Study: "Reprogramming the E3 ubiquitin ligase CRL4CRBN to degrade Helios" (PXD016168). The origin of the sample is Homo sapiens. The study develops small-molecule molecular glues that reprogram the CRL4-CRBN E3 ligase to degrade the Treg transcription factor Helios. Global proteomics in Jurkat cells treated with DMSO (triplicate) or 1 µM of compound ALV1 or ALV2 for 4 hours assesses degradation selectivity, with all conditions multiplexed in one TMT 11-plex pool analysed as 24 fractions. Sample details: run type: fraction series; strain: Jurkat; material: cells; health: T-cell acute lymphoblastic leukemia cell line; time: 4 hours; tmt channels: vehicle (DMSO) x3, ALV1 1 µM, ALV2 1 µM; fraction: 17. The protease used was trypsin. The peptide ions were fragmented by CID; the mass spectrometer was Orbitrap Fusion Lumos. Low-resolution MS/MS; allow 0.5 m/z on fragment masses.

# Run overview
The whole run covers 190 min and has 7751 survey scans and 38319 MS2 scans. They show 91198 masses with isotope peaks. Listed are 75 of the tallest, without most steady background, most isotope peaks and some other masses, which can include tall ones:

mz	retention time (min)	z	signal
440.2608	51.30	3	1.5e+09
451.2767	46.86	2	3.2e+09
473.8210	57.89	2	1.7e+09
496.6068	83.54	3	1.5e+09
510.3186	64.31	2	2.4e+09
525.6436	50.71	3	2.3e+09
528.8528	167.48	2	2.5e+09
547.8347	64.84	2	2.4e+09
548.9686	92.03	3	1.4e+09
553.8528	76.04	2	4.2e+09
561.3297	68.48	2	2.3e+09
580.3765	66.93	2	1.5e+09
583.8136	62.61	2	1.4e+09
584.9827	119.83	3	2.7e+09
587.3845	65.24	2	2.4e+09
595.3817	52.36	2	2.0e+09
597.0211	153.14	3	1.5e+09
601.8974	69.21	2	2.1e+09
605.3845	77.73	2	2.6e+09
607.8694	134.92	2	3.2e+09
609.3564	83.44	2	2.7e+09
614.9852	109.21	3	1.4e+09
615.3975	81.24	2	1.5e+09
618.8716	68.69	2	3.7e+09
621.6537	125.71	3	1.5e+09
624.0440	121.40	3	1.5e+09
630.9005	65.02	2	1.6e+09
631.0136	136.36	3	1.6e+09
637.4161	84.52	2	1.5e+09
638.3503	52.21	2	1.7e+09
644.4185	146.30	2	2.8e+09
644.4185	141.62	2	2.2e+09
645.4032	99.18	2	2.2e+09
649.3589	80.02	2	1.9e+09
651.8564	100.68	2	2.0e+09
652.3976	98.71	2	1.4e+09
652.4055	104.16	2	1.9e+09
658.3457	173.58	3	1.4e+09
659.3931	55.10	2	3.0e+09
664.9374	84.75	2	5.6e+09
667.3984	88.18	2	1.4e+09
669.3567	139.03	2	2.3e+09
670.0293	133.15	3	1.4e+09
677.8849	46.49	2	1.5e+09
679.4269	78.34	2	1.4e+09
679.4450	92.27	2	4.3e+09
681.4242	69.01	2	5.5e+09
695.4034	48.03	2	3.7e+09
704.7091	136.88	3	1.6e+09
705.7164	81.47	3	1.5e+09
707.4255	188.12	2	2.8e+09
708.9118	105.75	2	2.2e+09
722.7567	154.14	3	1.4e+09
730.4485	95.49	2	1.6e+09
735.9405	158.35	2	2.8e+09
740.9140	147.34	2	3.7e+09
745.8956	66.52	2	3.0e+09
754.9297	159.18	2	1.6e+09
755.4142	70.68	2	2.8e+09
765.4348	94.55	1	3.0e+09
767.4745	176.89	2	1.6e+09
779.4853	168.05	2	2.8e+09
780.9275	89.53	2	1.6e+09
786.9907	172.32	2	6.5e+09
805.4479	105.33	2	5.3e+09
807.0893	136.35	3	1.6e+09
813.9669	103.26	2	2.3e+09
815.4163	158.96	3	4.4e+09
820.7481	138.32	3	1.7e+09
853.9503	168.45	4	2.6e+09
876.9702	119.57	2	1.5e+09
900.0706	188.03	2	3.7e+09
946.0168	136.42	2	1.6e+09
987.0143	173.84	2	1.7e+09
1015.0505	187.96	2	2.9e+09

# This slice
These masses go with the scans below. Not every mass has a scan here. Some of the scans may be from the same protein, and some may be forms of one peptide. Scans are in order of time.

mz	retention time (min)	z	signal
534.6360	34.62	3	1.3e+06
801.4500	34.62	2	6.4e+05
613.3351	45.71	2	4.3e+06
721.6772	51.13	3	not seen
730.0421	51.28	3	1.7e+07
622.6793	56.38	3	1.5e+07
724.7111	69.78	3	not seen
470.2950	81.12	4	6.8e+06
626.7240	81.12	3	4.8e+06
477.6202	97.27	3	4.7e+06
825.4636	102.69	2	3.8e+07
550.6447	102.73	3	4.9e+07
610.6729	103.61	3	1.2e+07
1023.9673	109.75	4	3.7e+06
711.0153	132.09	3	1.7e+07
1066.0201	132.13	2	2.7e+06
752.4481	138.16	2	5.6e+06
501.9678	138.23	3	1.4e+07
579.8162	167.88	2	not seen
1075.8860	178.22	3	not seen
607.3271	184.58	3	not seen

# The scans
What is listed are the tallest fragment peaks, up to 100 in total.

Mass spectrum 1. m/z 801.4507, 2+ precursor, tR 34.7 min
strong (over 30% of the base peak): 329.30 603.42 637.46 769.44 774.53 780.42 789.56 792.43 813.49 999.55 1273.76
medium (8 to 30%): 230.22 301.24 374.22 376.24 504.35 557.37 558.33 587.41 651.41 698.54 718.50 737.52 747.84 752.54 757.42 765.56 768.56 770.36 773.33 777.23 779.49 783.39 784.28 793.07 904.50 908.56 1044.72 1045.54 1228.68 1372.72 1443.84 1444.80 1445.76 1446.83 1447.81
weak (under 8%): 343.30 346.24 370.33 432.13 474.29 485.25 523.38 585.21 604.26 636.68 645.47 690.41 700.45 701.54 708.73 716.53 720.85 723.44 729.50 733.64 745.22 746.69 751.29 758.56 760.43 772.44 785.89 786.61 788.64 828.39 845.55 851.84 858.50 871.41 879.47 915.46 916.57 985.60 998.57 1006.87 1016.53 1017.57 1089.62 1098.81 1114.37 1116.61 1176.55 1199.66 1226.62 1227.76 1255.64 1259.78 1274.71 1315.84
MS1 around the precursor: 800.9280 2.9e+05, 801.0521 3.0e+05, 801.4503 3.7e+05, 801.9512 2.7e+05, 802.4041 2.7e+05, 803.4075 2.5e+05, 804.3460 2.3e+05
Suggested sequence: [TMT6plex]-VPSGQN[Deamidated]ADVQK[TMT6plex] (confidence 99%)
Marked peaks: 301.24 is a1, 329.30 is b1, 376.24 is y1, 504.35 is y2, 603.42 is y3, 604.26 is y3 isotope, 637.46 is y10++, 698.54 is b5, 700.45 is y4-H2O, 718.50 is y4, 772.44 is y5-NH3, 789.56 is y5, 792.43 is prec-H2O++, 813.49 is b6, 904.50 is y6, 999.55 is b8, 1089.62 is y8, 1226.62 is b10, 1227.76 is b10 isotope, 1255.64 is y10-H2O, 1273.76 is y10, 1274.71 is y10 isotope

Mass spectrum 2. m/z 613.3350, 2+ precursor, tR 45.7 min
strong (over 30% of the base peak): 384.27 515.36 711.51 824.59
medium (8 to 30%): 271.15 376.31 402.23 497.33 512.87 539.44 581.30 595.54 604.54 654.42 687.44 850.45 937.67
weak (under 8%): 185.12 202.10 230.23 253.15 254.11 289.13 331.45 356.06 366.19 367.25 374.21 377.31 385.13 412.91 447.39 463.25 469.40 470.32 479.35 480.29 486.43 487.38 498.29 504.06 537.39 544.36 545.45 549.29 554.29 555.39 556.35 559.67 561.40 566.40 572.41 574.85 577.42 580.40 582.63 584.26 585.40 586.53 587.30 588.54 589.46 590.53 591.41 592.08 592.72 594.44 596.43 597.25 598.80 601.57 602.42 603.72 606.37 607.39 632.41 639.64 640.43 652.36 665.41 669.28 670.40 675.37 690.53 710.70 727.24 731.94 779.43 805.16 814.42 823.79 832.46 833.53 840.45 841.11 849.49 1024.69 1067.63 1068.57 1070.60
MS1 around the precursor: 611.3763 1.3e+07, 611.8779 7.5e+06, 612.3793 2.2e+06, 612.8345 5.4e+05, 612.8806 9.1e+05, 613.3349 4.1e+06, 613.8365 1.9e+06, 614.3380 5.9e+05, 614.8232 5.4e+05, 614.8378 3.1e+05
Suggested sequence: NSSIIGDYK[TMT6plex] (confidence 99%)
Marked peaks: 202.10 is b2, 271.15 is b3-H2O, 289.13 is b3, 376.31 is y1, 377.31 is y1 isotope, 384.27 is b4-H2O, 385.13 is b4-H2O isotope, 402.23 is b4, 412.91 is y5++, 469.40 is y6++, 487.38 is a5, 497.33 is b5-H2O, 512.87 is y7++, 515.36 is b5, 539.44 is y2, 554.29 is b6-H2O, 555.39 is b6-NH3, 572.41 is b6, 604.54 is prec-H2O++, 654.42 is y3, 687.44 is b7, 711.51 is y4, 824.59 is y5, 832.46 is b8-H2O, 850.45 is b8, 937.67 is y6, 1024.69 is y7

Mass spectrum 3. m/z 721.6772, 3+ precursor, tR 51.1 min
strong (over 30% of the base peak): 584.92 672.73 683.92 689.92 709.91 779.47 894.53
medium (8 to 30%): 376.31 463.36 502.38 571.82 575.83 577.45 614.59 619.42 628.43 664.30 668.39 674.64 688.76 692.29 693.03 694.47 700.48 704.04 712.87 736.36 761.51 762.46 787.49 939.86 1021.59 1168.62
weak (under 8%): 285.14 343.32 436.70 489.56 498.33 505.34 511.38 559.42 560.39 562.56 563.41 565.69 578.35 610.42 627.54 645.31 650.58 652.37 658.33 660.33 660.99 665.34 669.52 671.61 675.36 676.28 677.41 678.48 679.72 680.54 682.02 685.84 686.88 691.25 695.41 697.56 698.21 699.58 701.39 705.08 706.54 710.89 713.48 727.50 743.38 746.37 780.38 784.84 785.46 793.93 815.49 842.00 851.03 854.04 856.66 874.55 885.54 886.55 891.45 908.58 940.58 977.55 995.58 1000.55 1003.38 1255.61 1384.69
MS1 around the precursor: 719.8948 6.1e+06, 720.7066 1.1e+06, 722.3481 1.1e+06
Suggested sequence: [TMT6plex]-ISELDSM[Oxidation]M[Oxidation]SESDNSK[TMT6plex] (confidence 99%)
Marked peaks: 343.32 is b1, 376.31 is y1, 463.36 is y2, 498.33 is y7++, 502.38 is b7-H2O++, 571.82 is y8++, 575.83 is b8-H2O++, 577.45 is y3, 578.35 is y3 isotope, 584.92 is b8++, 619.42 is b9-H2O++, 628.43 is b9++, 645.31 is y9++, 675.36 is y4-NH3, 676.28 is y4-NH3 isotope, 683.92 is b10-H2O++, 688.76 is y10++, 692.29 is y4, 693.03 is b10++, 736.36 is b11++, 746.37 is y11++, 761.51 is y5-H2O, 762.46 is y5-NH3, 779.47 is y5, 780.38 is y5 isotope, 787.49 is b5, 874.55 is b6, 891.45 is y6-NH3, 894.53 is b14++, 908.58 is y6, 977.55 is y7-H2O, 995.58 is y7, 1021.59 is b7, 1168.62 is b8, 1255.61 is b9, 1384.69 is b10

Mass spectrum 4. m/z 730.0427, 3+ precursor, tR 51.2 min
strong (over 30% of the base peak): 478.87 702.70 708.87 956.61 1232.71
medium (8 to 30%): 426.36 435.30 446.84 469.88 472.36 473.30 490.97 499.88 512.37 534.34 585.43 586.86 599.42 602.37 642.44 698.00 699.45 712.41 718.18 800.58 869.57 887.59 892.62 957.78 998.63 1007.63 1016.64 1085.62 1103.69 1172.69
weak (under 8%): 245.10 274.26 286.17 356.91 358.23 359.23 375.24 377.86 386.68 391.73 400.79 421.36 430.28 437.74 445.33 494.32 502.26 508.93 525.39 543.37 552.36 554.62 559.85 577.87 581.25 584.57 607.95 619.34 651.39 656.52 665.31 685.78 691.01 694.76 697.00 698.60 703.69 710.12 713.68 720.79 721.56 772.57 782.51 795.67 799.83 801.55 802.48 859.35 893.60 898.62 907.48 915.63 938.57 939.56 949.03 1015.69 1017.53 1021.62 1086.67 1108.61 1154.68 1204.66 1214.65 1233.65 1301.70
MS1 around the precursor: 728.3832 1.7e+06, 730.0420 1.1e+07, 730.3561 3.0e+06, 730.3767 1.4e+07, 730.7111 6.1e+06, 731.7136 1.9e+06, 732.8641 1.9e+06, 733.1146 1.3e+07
Suggested sequence: [TMT6plex]-EIIGGTSESEPM[Oxidation]LSHTVR (confidence 99%)
Marked peaks: 274.26 is y2, 375.24 is y3, 430.28 is y7++, 472.36 is b2, 478.87 is y8++, 512.37 is y4, 534.34 is y9-H2O++, 552.36 is b9++, 585.43 is b3, 586.86 is y10++, 599.42 is y5, 642.44 is b4, 651.39 is y11++, 699.45 is b5, 712.41 is y6, 772.57 is a6, 782.51 is b6-H2O, 795.67 is b13++, 800.58 is b6, 801.55 is b6 isotope, 869.57 is b7-H2O, 887.59 is b7, 938.57 is y8-H2O, 939.56 is y8-H2O isotope, 956.61 is y8, 957.78 is y8 isotope, 998.63 is b8-H2O or b17-H2O++, 1007.63 is b17++, 1016.64 is b8, 1017.53 is b8 isotope, 1085.62 is y9, 1086.67 is y9 isotope, 1103.69 is b9, 1154.68 is y10-H2O, 1172.69 is y10, 1214.65 is b10-H2O, 1232.71 is b10, 1233.65 is b10 isotope, 1301.70 is y11

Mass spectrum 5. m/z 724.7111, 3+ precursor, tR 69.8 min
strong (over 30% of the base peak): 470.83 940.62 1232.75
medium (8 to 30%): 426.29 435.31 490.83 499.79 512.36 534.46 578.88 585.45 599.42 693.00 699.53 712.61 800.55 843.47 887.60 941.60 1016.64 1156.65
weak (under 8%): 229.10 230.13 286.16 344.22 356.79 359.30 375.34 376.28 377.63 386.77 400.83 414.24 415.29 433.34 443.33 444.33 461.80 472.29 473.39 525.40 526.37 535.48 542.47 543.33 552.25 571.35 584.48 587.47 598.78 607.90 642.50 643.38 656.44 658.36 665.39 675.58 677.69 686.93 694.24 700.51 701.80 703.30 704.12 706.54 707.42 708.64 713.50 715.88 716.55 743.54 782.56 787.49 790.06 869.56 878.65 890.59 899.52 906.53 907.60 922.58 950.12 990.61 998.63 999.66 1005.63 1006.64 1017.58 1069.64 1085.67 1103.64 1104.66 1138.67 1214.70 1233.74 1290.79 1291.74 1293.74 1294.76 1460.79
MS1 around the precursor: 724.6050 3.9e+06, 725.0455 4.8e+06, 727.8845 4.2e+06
Relative to scan 4, the neutral mass is about 15.99 Da lighter. The peaks in common include scan 4's b7, b8, b9, b10, y3, y4, y5 and y6. Moved by the same mass, divided by the ion's charge: that scan's b13++ to 787.49, y8 to 940.62, y8++ to 470.83, y9 to 1069.64, y10 to 1156.65.
Suggested sequence: [TMT6plex]-EIIGGTSESEPMLSHTVR (confidence 99%)
Marked peaks: 359.30 is b1, 375.34 is y3, 470.83 is y8++, 472.29 is b2, 473.39 is b2 isotope, 512.36 is y4, 578.88 is y10++, 585.45 is b3, 599.42 is y5, 642.50 is b4, 665.39 is b11++, 686.93 is y12++, 699.53 is b5, 700.51 is b5 isotope, 712.61 is y6, 713.50 is y6 isotope, 782.56 is b6-H2O, 787.49 is b13++, 800.55 is b6, 843.47 is y7, 869.56 is b7-H2O, 887.60 is b7, 907.60 is y17++, 922.58 is y8-H2O, 940.62 is y8, 941.60 is y8 isotope, 950.12 is b16++, 998.63 is b8-H2O, 1016.64 is b8, 1017.58 is b8 isotope, 1069.64 is y9, 1085.67 is b9-H2O, 1103.64 is b9, 1104.66 is b9 isotope, 1138.67 is y10-H2O, 1156.65 is y10, 1214.70 is b10-H2O, 1232.75 is b10, 1233.74 is b10 isotope, 1460.79 is b12

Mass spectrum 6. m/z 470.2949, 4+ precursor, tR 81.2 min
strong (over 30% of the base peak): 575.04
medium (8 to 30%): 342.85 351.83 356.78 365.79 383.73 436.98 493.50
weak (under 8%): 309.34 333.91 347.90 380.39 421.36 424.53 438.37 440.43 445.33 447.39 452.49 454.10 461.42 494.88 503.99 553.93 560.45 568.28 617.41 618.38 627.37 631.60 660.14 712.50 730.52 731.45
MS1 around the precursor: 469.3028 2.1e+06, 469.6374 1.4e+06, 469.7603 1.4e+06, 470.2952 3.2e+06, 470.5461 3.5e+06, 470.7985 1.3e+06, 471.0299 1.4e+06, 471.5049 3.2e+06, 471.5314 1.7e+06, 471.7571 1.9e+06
Suggested sequence: K[TMT6plex]SDGIYIINLK[TMT6plex]R (confidence 90%) or [TMT6plex]-KSDGIYIINLK[TMT6plex]R (confidence 5%)
Marked peaks (top candidate): 356.78 is b5-H2O++, 365.79 is b5++, 380.39 is y4++, 383.73 is y7+++, 436.98 is y5++, 447.39 is b6++, 493.50 is y6++, 503.99 is b7++, 575.04 is y7++, 660.14 is y9++, 712.50 is b5-H2O, 730.52 is b5, 731.45 is b5 isotope

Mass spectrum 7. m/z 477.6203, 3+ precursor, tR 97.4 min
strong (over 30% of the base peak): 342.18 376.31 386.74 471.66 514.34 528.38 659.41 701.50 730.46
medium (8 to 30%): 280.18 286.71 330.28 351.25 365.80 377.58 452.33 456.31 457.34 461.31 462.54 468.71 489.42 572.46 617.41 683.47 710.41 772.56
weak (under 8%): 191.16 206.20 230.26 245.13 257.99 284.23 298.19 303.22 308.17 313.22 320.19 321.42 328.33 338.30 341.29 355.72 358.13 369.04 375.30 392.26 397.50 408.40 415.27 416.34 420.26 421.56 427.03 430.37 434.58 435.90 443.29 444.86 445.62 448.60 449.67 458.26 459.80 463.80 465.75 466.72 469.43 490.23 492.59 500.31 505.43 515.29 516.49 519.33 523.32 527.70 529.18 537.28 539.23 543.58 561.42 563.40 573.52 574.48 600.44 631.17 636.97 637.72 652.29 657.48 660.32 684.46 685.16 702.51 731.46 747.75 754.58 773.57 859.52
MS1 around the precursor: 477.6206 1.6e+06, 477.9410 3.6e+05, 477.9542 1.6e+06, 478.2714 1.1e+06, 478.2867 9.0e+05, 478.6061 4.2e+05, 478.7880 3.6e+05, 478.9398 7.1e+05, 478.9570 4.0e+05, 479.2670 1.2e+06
Suggested sequence: [TMT6plex]-GAVAMAET[Dehydrated]LK[TMT6plex] (confidence 90%)
Marked peaks: 286.71 is y3++, 330.28 is a2 or b5++, 351.25 is y4++, 365.80 is b6++, 376.31 is y1, 386.74 is y5++, 452.33 is y6++, 489.42 is y2, 490.23 is y2 isotope, 528.38 is b4 or b9++, 572.46 is y3, 573.52 is y3 isotope, 659.41 is b5, 660.32 is b5 isotope, 683.47 is y4-H2O, 701.50 is y4, 702.51 is y4 isotope, 730.46 is b6, 731.46 is b6 isotope, 772.56 is y5, 773.57 is y5 isotope, 859.52 is b7

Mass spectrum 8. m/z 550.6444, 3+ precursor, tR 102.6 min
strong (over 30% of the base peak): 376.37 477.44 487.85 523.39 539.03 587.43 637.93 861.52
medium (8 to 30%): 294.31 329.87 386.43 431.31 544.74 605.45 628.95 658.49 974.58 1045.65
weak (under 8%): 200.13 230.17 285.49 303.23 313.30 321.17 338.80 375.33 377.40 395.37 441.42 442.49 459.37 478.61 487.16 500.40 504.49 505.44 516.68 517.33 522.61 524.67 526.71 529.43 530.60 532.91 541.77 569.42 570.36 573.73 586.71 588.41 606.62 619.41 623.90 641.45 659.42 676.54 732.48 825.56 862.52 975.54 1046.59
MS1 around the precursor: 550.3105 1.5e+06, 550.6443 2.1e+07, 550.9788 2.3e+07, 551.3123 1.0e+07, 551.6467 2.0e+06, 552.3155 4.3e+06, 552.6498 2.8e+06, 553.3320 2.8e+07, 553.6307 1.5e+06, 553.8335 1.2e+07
Suggested sequence: [TMT6plex]-EMELELAQTK[TMT6plex] (confidence 99%)
Marked peaks: 303.23 is y3++, 338.80 is y4++, 376.37 is y1, 377.40 is y1 isotope, 386.43 is y5-H2O++, 395.37 is y5++, 431.31 is b5++, 459.37 is y2-H2O, 477.44 is y2, 478.61 is y2 isotope, 487.85 is b6++, 523.39 is b7++, 544.74 is prec-H2O+++, 587.43 is b8++, 605.45 is y3, 606.62 is y3 isotope, 619.41 is b3, 628.95 is b9-H2O++, 637.93 is b9++, 658.49 is y4-H2O, 659.42 is y4-H2O isotope, 676.54 is y4, 732.48 is b4, 861.52 is b5, 862.52 is b5 isotope, 974.58 is b6, 975.54 is b6 isotope, 1045.65 is b7, 1046.59 is b7 isotope

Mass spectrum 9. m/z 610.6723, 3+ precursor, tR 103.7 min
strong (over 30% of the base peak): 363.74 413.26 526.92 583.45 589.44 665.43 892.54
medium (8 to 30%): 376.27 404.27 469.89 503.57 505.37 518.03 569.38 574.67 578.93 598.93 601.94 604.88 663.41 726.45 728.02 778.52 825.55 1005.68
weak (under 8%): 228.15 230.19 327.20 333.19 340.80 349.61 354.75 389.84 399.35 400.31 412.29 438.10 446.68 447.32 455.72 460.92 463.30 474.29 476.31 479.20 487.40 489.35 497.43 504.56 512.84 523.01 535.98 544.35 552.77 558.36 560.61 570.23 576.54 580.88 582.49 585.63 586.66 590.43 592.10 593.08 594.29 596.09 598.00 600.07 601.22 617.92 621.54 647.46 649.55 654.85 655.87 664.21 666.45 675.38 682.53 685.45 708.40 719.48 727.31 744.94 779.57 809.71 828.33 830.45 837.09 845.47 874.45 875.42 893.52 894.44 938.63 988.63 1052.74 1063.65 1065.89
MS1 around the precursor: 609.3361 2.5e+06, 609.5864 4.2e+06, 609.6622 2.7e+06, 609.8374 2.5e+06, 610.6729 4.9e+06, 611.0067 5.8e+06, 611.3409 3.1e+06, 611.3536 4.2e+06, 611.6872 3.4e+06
Suggested sequence: [TMT6plex]-MLN[Deamidated]HVLNIC[Carbamidomethyl]EK[TMT6plex] (confidence 98%)
Marked peaks: 363.74 is b4++, 376.27 is y1, 404.27 is b5-H2O++, 413.26 is b5++, 469.89 is b6++, 474.29 is b2, 487.40 is y2-H2O, 503.57 is y6++, 505.37 is y2, 518.03 is b7-H2O++, 526.92 is b7++, 574.67 is b8-H2O++, 583.45 is b8++, 589.44 is b3, 590.43 is b3 isotope, 604.88 is prec-H2O+++, 647.46 is y3-H2O, 663.41 is b9++, 665.43 is y3, 666.45 is y3 isotope, 708.40 is b4-H2O, 726.45 is b4, 727.31 is b4 isotope, 728.02 is b10++, 778.52 is y4, 779.57 is y4 isotope, 825.55 is b5, 892.54 is y5, 893.52 is y5 isotope, 938.63 is b6, 1005.68 is y6, 1052.74 is b7

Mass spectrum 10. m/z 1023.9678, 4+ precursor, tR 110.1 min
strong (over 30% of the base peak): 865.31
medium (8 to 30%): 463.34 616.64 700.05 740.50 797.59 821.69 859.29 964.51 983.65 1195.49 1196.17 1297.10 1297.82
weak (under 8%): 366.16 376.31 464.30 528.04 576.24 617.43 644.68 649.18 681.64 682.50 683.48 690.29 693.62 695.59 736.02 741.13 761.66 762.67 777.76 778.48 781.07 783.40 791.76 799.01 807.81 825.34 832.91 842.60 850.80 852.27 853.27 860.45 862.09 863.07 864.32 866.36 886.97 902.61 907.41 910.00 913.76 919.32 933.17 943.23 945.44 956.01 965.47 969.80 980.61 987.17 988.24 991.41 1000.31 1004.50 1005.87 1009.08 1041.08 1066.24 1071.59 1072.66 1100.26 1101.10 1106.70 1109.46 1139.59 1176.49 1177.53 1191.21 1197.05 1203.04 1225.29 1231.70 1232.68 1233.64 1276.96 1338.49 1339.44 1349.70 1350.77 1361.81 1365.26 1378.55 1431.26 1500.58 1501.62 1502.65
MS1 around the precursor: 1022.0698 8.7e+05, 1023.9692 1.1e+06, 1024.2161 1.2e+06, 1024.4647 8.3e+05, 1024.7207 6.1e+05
Suggested sequence: no reliable match

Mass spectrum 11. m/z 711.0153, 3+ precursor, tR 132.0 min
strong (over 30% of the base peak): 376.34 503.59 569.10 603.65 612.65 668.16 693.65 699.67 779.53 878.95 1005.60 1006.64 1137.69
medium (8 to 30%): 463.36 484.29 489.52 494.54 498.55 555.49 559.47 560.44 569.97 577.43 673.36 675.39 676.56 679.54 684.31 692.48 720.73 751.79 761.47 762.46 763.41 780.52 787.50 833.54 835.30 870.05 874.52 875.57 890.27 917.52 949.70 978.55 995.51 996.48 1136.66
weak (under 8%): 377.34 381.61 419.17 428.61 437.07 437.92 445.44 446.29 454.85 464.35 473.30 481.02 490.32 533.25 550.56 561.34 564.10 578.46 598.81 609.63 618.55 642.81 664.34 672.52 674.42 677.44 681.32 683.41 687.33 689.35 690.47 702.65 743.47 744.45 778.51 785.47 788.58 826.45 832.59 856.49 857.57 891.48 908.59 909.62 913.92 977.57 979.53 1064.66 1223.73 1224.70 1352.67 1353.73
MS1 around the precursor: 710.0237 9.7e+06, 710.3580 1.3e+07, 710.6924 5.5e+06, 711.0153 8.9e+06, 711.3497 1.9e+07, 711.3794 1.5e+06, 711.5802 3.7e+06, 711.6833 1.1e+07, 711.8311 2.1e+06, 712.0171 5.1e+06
Relative to scan 3, the neutral mass is about 31.99 Da lighter. The peaks in common include that scan's y1, y2, y3, y4, y5, y6, y7 and y7++. Moved by the same mass, divided by the ion's charge: scan 3's b8 to 1136.66, b8++ to 569.10, b9 to 1223.73, b9++ to 612.65, b10 to 1352.67.
Suggested sequence: [TMT6plex]-ISELDSMMSESDNSK[TMT6plex] (confidence 99%)
Marked peaks: 376.34 is y1, 377.34 is y1 isotope, 445.44 is y2-H2O, 454.85 is y6++, 463.36 is y2, 464.35 is y2 isotope, 489.52 is y7-H2O++, 494.54 is b7-H2O++, 498.55 is y7++, 503.59 is b7++, 559.47 is b3, 569.10 is b8++, 577.43 is y3, 578.46 is y3 isotope, 603.65 is b9-H2O++, 612.65 is b9++, 668.16 is b10-H2O++, 672.52 is b4, 675.39 is y4-NH3, 676.56 is y4-NH3 isotope, 692.48 is y4, 720.73 is b11++, 761.47 is y5-H2O, 762.46 is y5-NH3, 763.41 is y5-NH3 isotope, 779.53 is y5, 780.52 is y5 isotope, 787.50 is b5, 788.58 is b5 isotope, 835.30 is b13++, 856.49 is b6-H2O, 874.52 is b6, 908.59 is y6, 909.62 is y6 isotope, 978.55 is y7-NH3, 979.53 is y7-NH3 isotope, 995.51 is y7, 1005.60 is b7, 1136.66 is b8, 1223.73 is b9, 1352.67 is b10

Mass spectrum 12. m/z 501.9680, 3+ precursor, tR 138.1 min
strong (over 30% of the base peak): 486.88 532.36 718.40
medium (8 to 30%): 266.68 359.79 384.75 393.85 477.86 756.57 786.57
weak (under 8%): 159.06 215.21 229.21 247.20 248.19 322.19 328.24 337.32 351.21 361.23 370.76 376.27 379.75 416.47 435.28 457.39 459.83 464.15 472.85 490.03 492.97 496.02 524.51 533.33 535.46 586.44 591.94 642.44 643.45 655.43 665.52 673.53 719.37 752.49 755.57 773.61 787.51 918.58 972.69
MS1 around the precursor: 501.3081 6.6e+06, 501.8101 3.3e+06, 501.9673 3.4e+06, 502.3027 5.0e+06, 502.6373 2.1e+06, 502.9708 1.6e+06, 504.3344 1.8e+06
Suggested sequence: K[TMT6plex]VESLWPIFR (confidence 95%)
Marked peaks: 159.06 is imm W, 266.68 is y4++, 337.32 is b4++, 359.79 is y5++, 384.75 is b5-H2O++, 393.85 is b5++, 416.47 is y6++, 457.39 is b2, 459.83 is y7++, 477.86 is b6-H2O++, 486.88 is b6++, 532.36 is y4, 533.33 is y4 isotope, 535.46 is b7++, 586.44 is b3, 655.43 is b4-H2O, 673.53 is b4, 718.40 is y5, 719.37 is y5 isotope, 786.57 is b5, 787.51 is b5 isotope, 918.58 is y7, 972.69 is b6

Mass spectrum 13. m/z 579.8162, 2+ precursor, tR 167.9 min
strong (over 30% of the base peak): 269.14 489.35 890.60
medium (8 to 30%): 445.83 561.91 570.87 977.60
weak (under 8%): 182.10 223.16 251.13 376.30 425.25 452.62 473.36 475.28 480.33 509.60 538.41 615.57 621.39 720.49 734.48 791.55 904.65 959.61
Suggested sequence: [TMT6plex]-LDYLGVSY (confidence 99%)
Marked peaks: 182.10 is y1, 251.13 is y2-H2O, 269.14 is y2, 425.25 is y4, 538.41 is y5, 570.87 is prec-H2O++, 621.39 is b3, 734.48 is b4, 791.55 is b5, 890.60 is b6, 959.61 is b7-H2O, 977.60 is b7

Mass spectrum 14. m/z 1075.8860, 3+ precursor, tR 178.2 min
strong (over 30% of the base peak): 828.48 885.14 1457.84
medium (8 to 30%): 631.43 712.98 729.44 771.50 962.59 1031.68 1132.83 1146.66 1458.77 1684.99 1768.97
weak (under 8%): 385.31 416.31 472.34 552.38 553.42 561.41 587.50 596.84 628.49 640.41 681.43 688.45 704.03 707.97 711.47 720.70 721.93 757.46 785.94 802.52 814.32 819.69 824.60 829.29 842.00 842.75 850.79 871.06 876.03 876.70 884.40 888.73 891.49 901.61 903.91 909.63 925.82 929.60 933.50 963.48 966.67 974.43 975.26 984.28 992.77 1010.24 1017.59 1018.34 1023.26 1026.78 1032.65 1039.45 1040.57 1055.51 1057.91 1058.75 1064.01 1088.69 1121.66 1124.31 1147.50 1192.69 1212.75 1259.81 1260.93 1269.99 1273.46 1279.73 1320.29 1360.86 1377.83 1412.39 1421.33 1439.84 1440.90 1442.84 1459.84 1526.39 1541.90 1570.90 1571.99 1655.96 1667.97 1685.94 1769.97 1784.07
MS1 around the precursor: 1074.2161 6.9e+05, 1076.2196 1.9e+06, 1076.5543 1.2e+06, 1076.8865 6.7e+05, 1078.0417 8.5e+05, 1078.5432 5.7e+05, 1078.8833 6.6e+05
Suggested sequence: [TMT6plex]-ADHQPLTEASYVNLPTIALC[Carbamidomethyl]NTDSPLR (confidence 99%)
Marked peaks: 472.34 is y4, 631.43 is b10-H2O++, 640.41 is b10++, 681.43 is b4, 712.98 is b11-H2O++, 721.93 is b11++, 729.44 is y13++, 771.50 is b12++, 785.94 is y14++, 802.52 is y7, 828.48 is b13++, 876.03 is b14-H2O++, 885.14 is b14++, 933.50 is b15++, 962.59 is y8, 963.48 is y8 isotope, 984.28 is b16++, 1031.68 is b17-H2O++, 1040.57 is b17++, 1121.66 is b8, 1132.83 is b19++, 1146.66 is y10, 1147.50 is y10 isotope, 1192.69 is b9, 1212.75 is b20++, 1259.81 is y11, 1260.93 is y11 isotope, 1279.73 is b10, 1320.29 is b22++, 1360.86 is y12, 1377.83 is b23++, 1412.39 is b24-H2O++, 1421.33 is b24++, 1439.84 is y13-H2O, 1440.90 is y13-H2O isotope, 1442.84 is b11, 1457.84 is y13, 1458.77 is y13 isotope, 1526.39 is b26++, 1541.90 is b12, 1570.90 is y14, 1571.99 is y14 isotope, 1655.96 is b13, 1667.97 is y15-NH3, 1684.99 is y15, 1685.94 is y15 isotope, 1768.97 is b14, 1769.97 is b14 isotope, 1784.07 is y16

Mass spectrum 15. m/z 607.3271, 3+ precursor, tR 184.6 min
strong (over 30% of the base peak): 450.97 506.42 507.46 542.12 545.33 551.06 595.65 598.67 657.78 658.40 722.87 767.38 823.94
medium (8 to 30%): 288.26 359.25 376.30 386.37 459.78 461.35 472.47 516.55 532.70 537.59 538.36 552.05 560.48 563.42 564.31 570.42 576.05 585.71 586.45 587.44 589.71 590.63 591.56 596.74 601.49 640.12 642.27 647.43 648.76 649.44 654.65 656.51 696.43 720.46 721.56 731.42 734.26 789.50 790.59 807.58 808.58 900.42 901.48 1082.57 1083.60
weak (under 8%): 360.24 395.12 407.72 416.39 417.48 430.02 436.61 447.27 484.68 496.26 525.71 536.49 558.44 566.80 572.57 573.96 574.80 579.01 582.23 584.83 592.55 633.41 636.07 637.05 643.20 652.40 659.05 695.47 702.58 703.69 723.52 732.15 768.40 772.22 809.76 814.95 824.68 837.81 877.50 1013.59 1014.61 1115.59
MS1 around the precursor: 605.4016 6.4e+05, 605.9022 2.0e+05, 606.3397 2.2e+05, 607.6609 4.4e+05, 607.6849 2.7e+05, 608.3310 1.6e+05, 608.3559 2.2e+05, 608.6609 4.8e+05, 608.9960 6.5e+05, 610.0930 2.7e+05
Suggested sequence: [TMT6plex]-ADPEEELSLTFALR (confidence 90%)
Marked peaks: 288.26 is y2, 359.25 is y3, 360.24 is y3 isotope, 416.39 is b2, 450.97 is b6++, 506.42 is y4, 507.46 is b7++, 551.06 is b8++, 589.71 is y10++, 601.49 is prec-H2O+++, 642.27 is b4, 654.65 is y11++, 657.78 is b10++, 720.46 is y6, 731.42 is b11++, 767.38 is b12++, 789.50 is y7-H2O, 807.58 is y7, 900.42 is b6, 1013.59 is b7, 1082.57 is b8-H2O

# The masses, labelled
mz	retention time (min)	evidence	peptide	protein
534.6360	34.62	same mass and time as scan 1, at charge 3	[TMT6plex]-VPSGQN[Deamidated]ADVQK[TMT6plex]	NAA50
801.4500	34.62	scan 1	[TMT6plex]-VPSGQN[Deamidated]ADVQK[TMT6plex]	NAA50
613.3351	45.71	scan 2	NSSIIGDYK[TMT6plex]	RABGAP1
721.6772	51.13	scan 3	[TMT6plex]-ISELDSM[Oxidation]M[Oxidation]SESDNSK[TMT6plex]	OBI1
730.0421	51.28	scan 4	[TMT6plex]-EIIGGTSESEPM[Oxidation]LSHTVR	OBI1
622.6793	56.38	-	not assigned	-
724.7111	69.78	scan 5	[TMT6plex]-EIIGGTSESEPMLSHTVR	OBI1
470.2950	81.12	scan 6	K[TMT6plex]SDGIYIINLK[TMT6plex]R (site uncertain)	RPSA (or a close relative)
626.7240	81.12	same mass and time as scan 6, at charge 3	K[TMT6plex]SDGIYIINLK[TMT6plex]R (site uncertain)	RPSA (or a close relative)
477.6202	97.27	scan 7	[TMT6plex]-GAVAMAET[Dehydrated]LK[TMT6plex]	RANGAP1
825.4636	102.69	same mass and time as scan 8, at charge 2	[TMT6plex]-EMELELAQTK[TMT6plex]	RABGAP1 (or a close relative)
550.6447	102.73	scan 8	[TMT6plex]-EMELELAQTK[TMT6plex]	RABGAP1 (or a close relative)
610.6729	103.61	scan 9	[TMT6plex]-MLN[Deamidated]HVLNIC[Carbamidomethyl]EK[TMT6plex]	NAA50
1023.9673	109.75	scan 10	not assigned	-
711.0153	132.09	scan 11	[TMT6plex]-ISELDSMMSESDNSK[TMT6plex]	OBI1
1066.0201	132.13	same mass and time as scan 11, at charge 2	[TMT6plex]-ISELDSMMSESDNSK[TMT6plex]	OBI1
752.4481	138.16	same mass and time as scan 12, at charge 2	K[TMT6plex]VESLWPIFR	BUD31
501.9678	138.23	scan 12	K[TMT6plex]VESLWPIFR	BUD31
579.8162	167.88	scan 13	[TMT6plex]-LDYLGVSY	NAT10
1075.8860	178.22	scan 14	[TMT6plex]-ADHQPLTEASYVNLPTIALC[Carbamidomethyl]NTDSPLR	RPSA (or a close relative)
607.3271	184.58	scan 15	[TMT6plex]-ADPEEELSLTFALR	TPP1

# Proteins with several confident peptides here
- Scans 1 and 9: 2 peptides of N-alpha-acetyltransferase 50 (NAA50, Q9GZZ1). These scans cover residues 92-102 and 156-166 of its 169 residues.
- Scans 2 and 8: 2 peptides of Rab GTPase-activating protein 1 (RABGAP1, Q9Y3P9). These scans cover residues 930-938 and 1009-1018 of its 1069 residues. 1 of the peptides could also come from a close relative.
- Scans 3, 4, 5 and 11: 2 peptides of ORC ubiquitin ligase 1 (OBI1, Q5W0B1). These scans cover residues 67-84 and 538-552 of its 726 residues.
- Scans 6 and 14: 2 peptides of Small ribosomal subunit protein uS2 (RPSA, P08865). These scans cover residues 42-53 and 129-155 of its 295 residues. Each could also come from a close relative.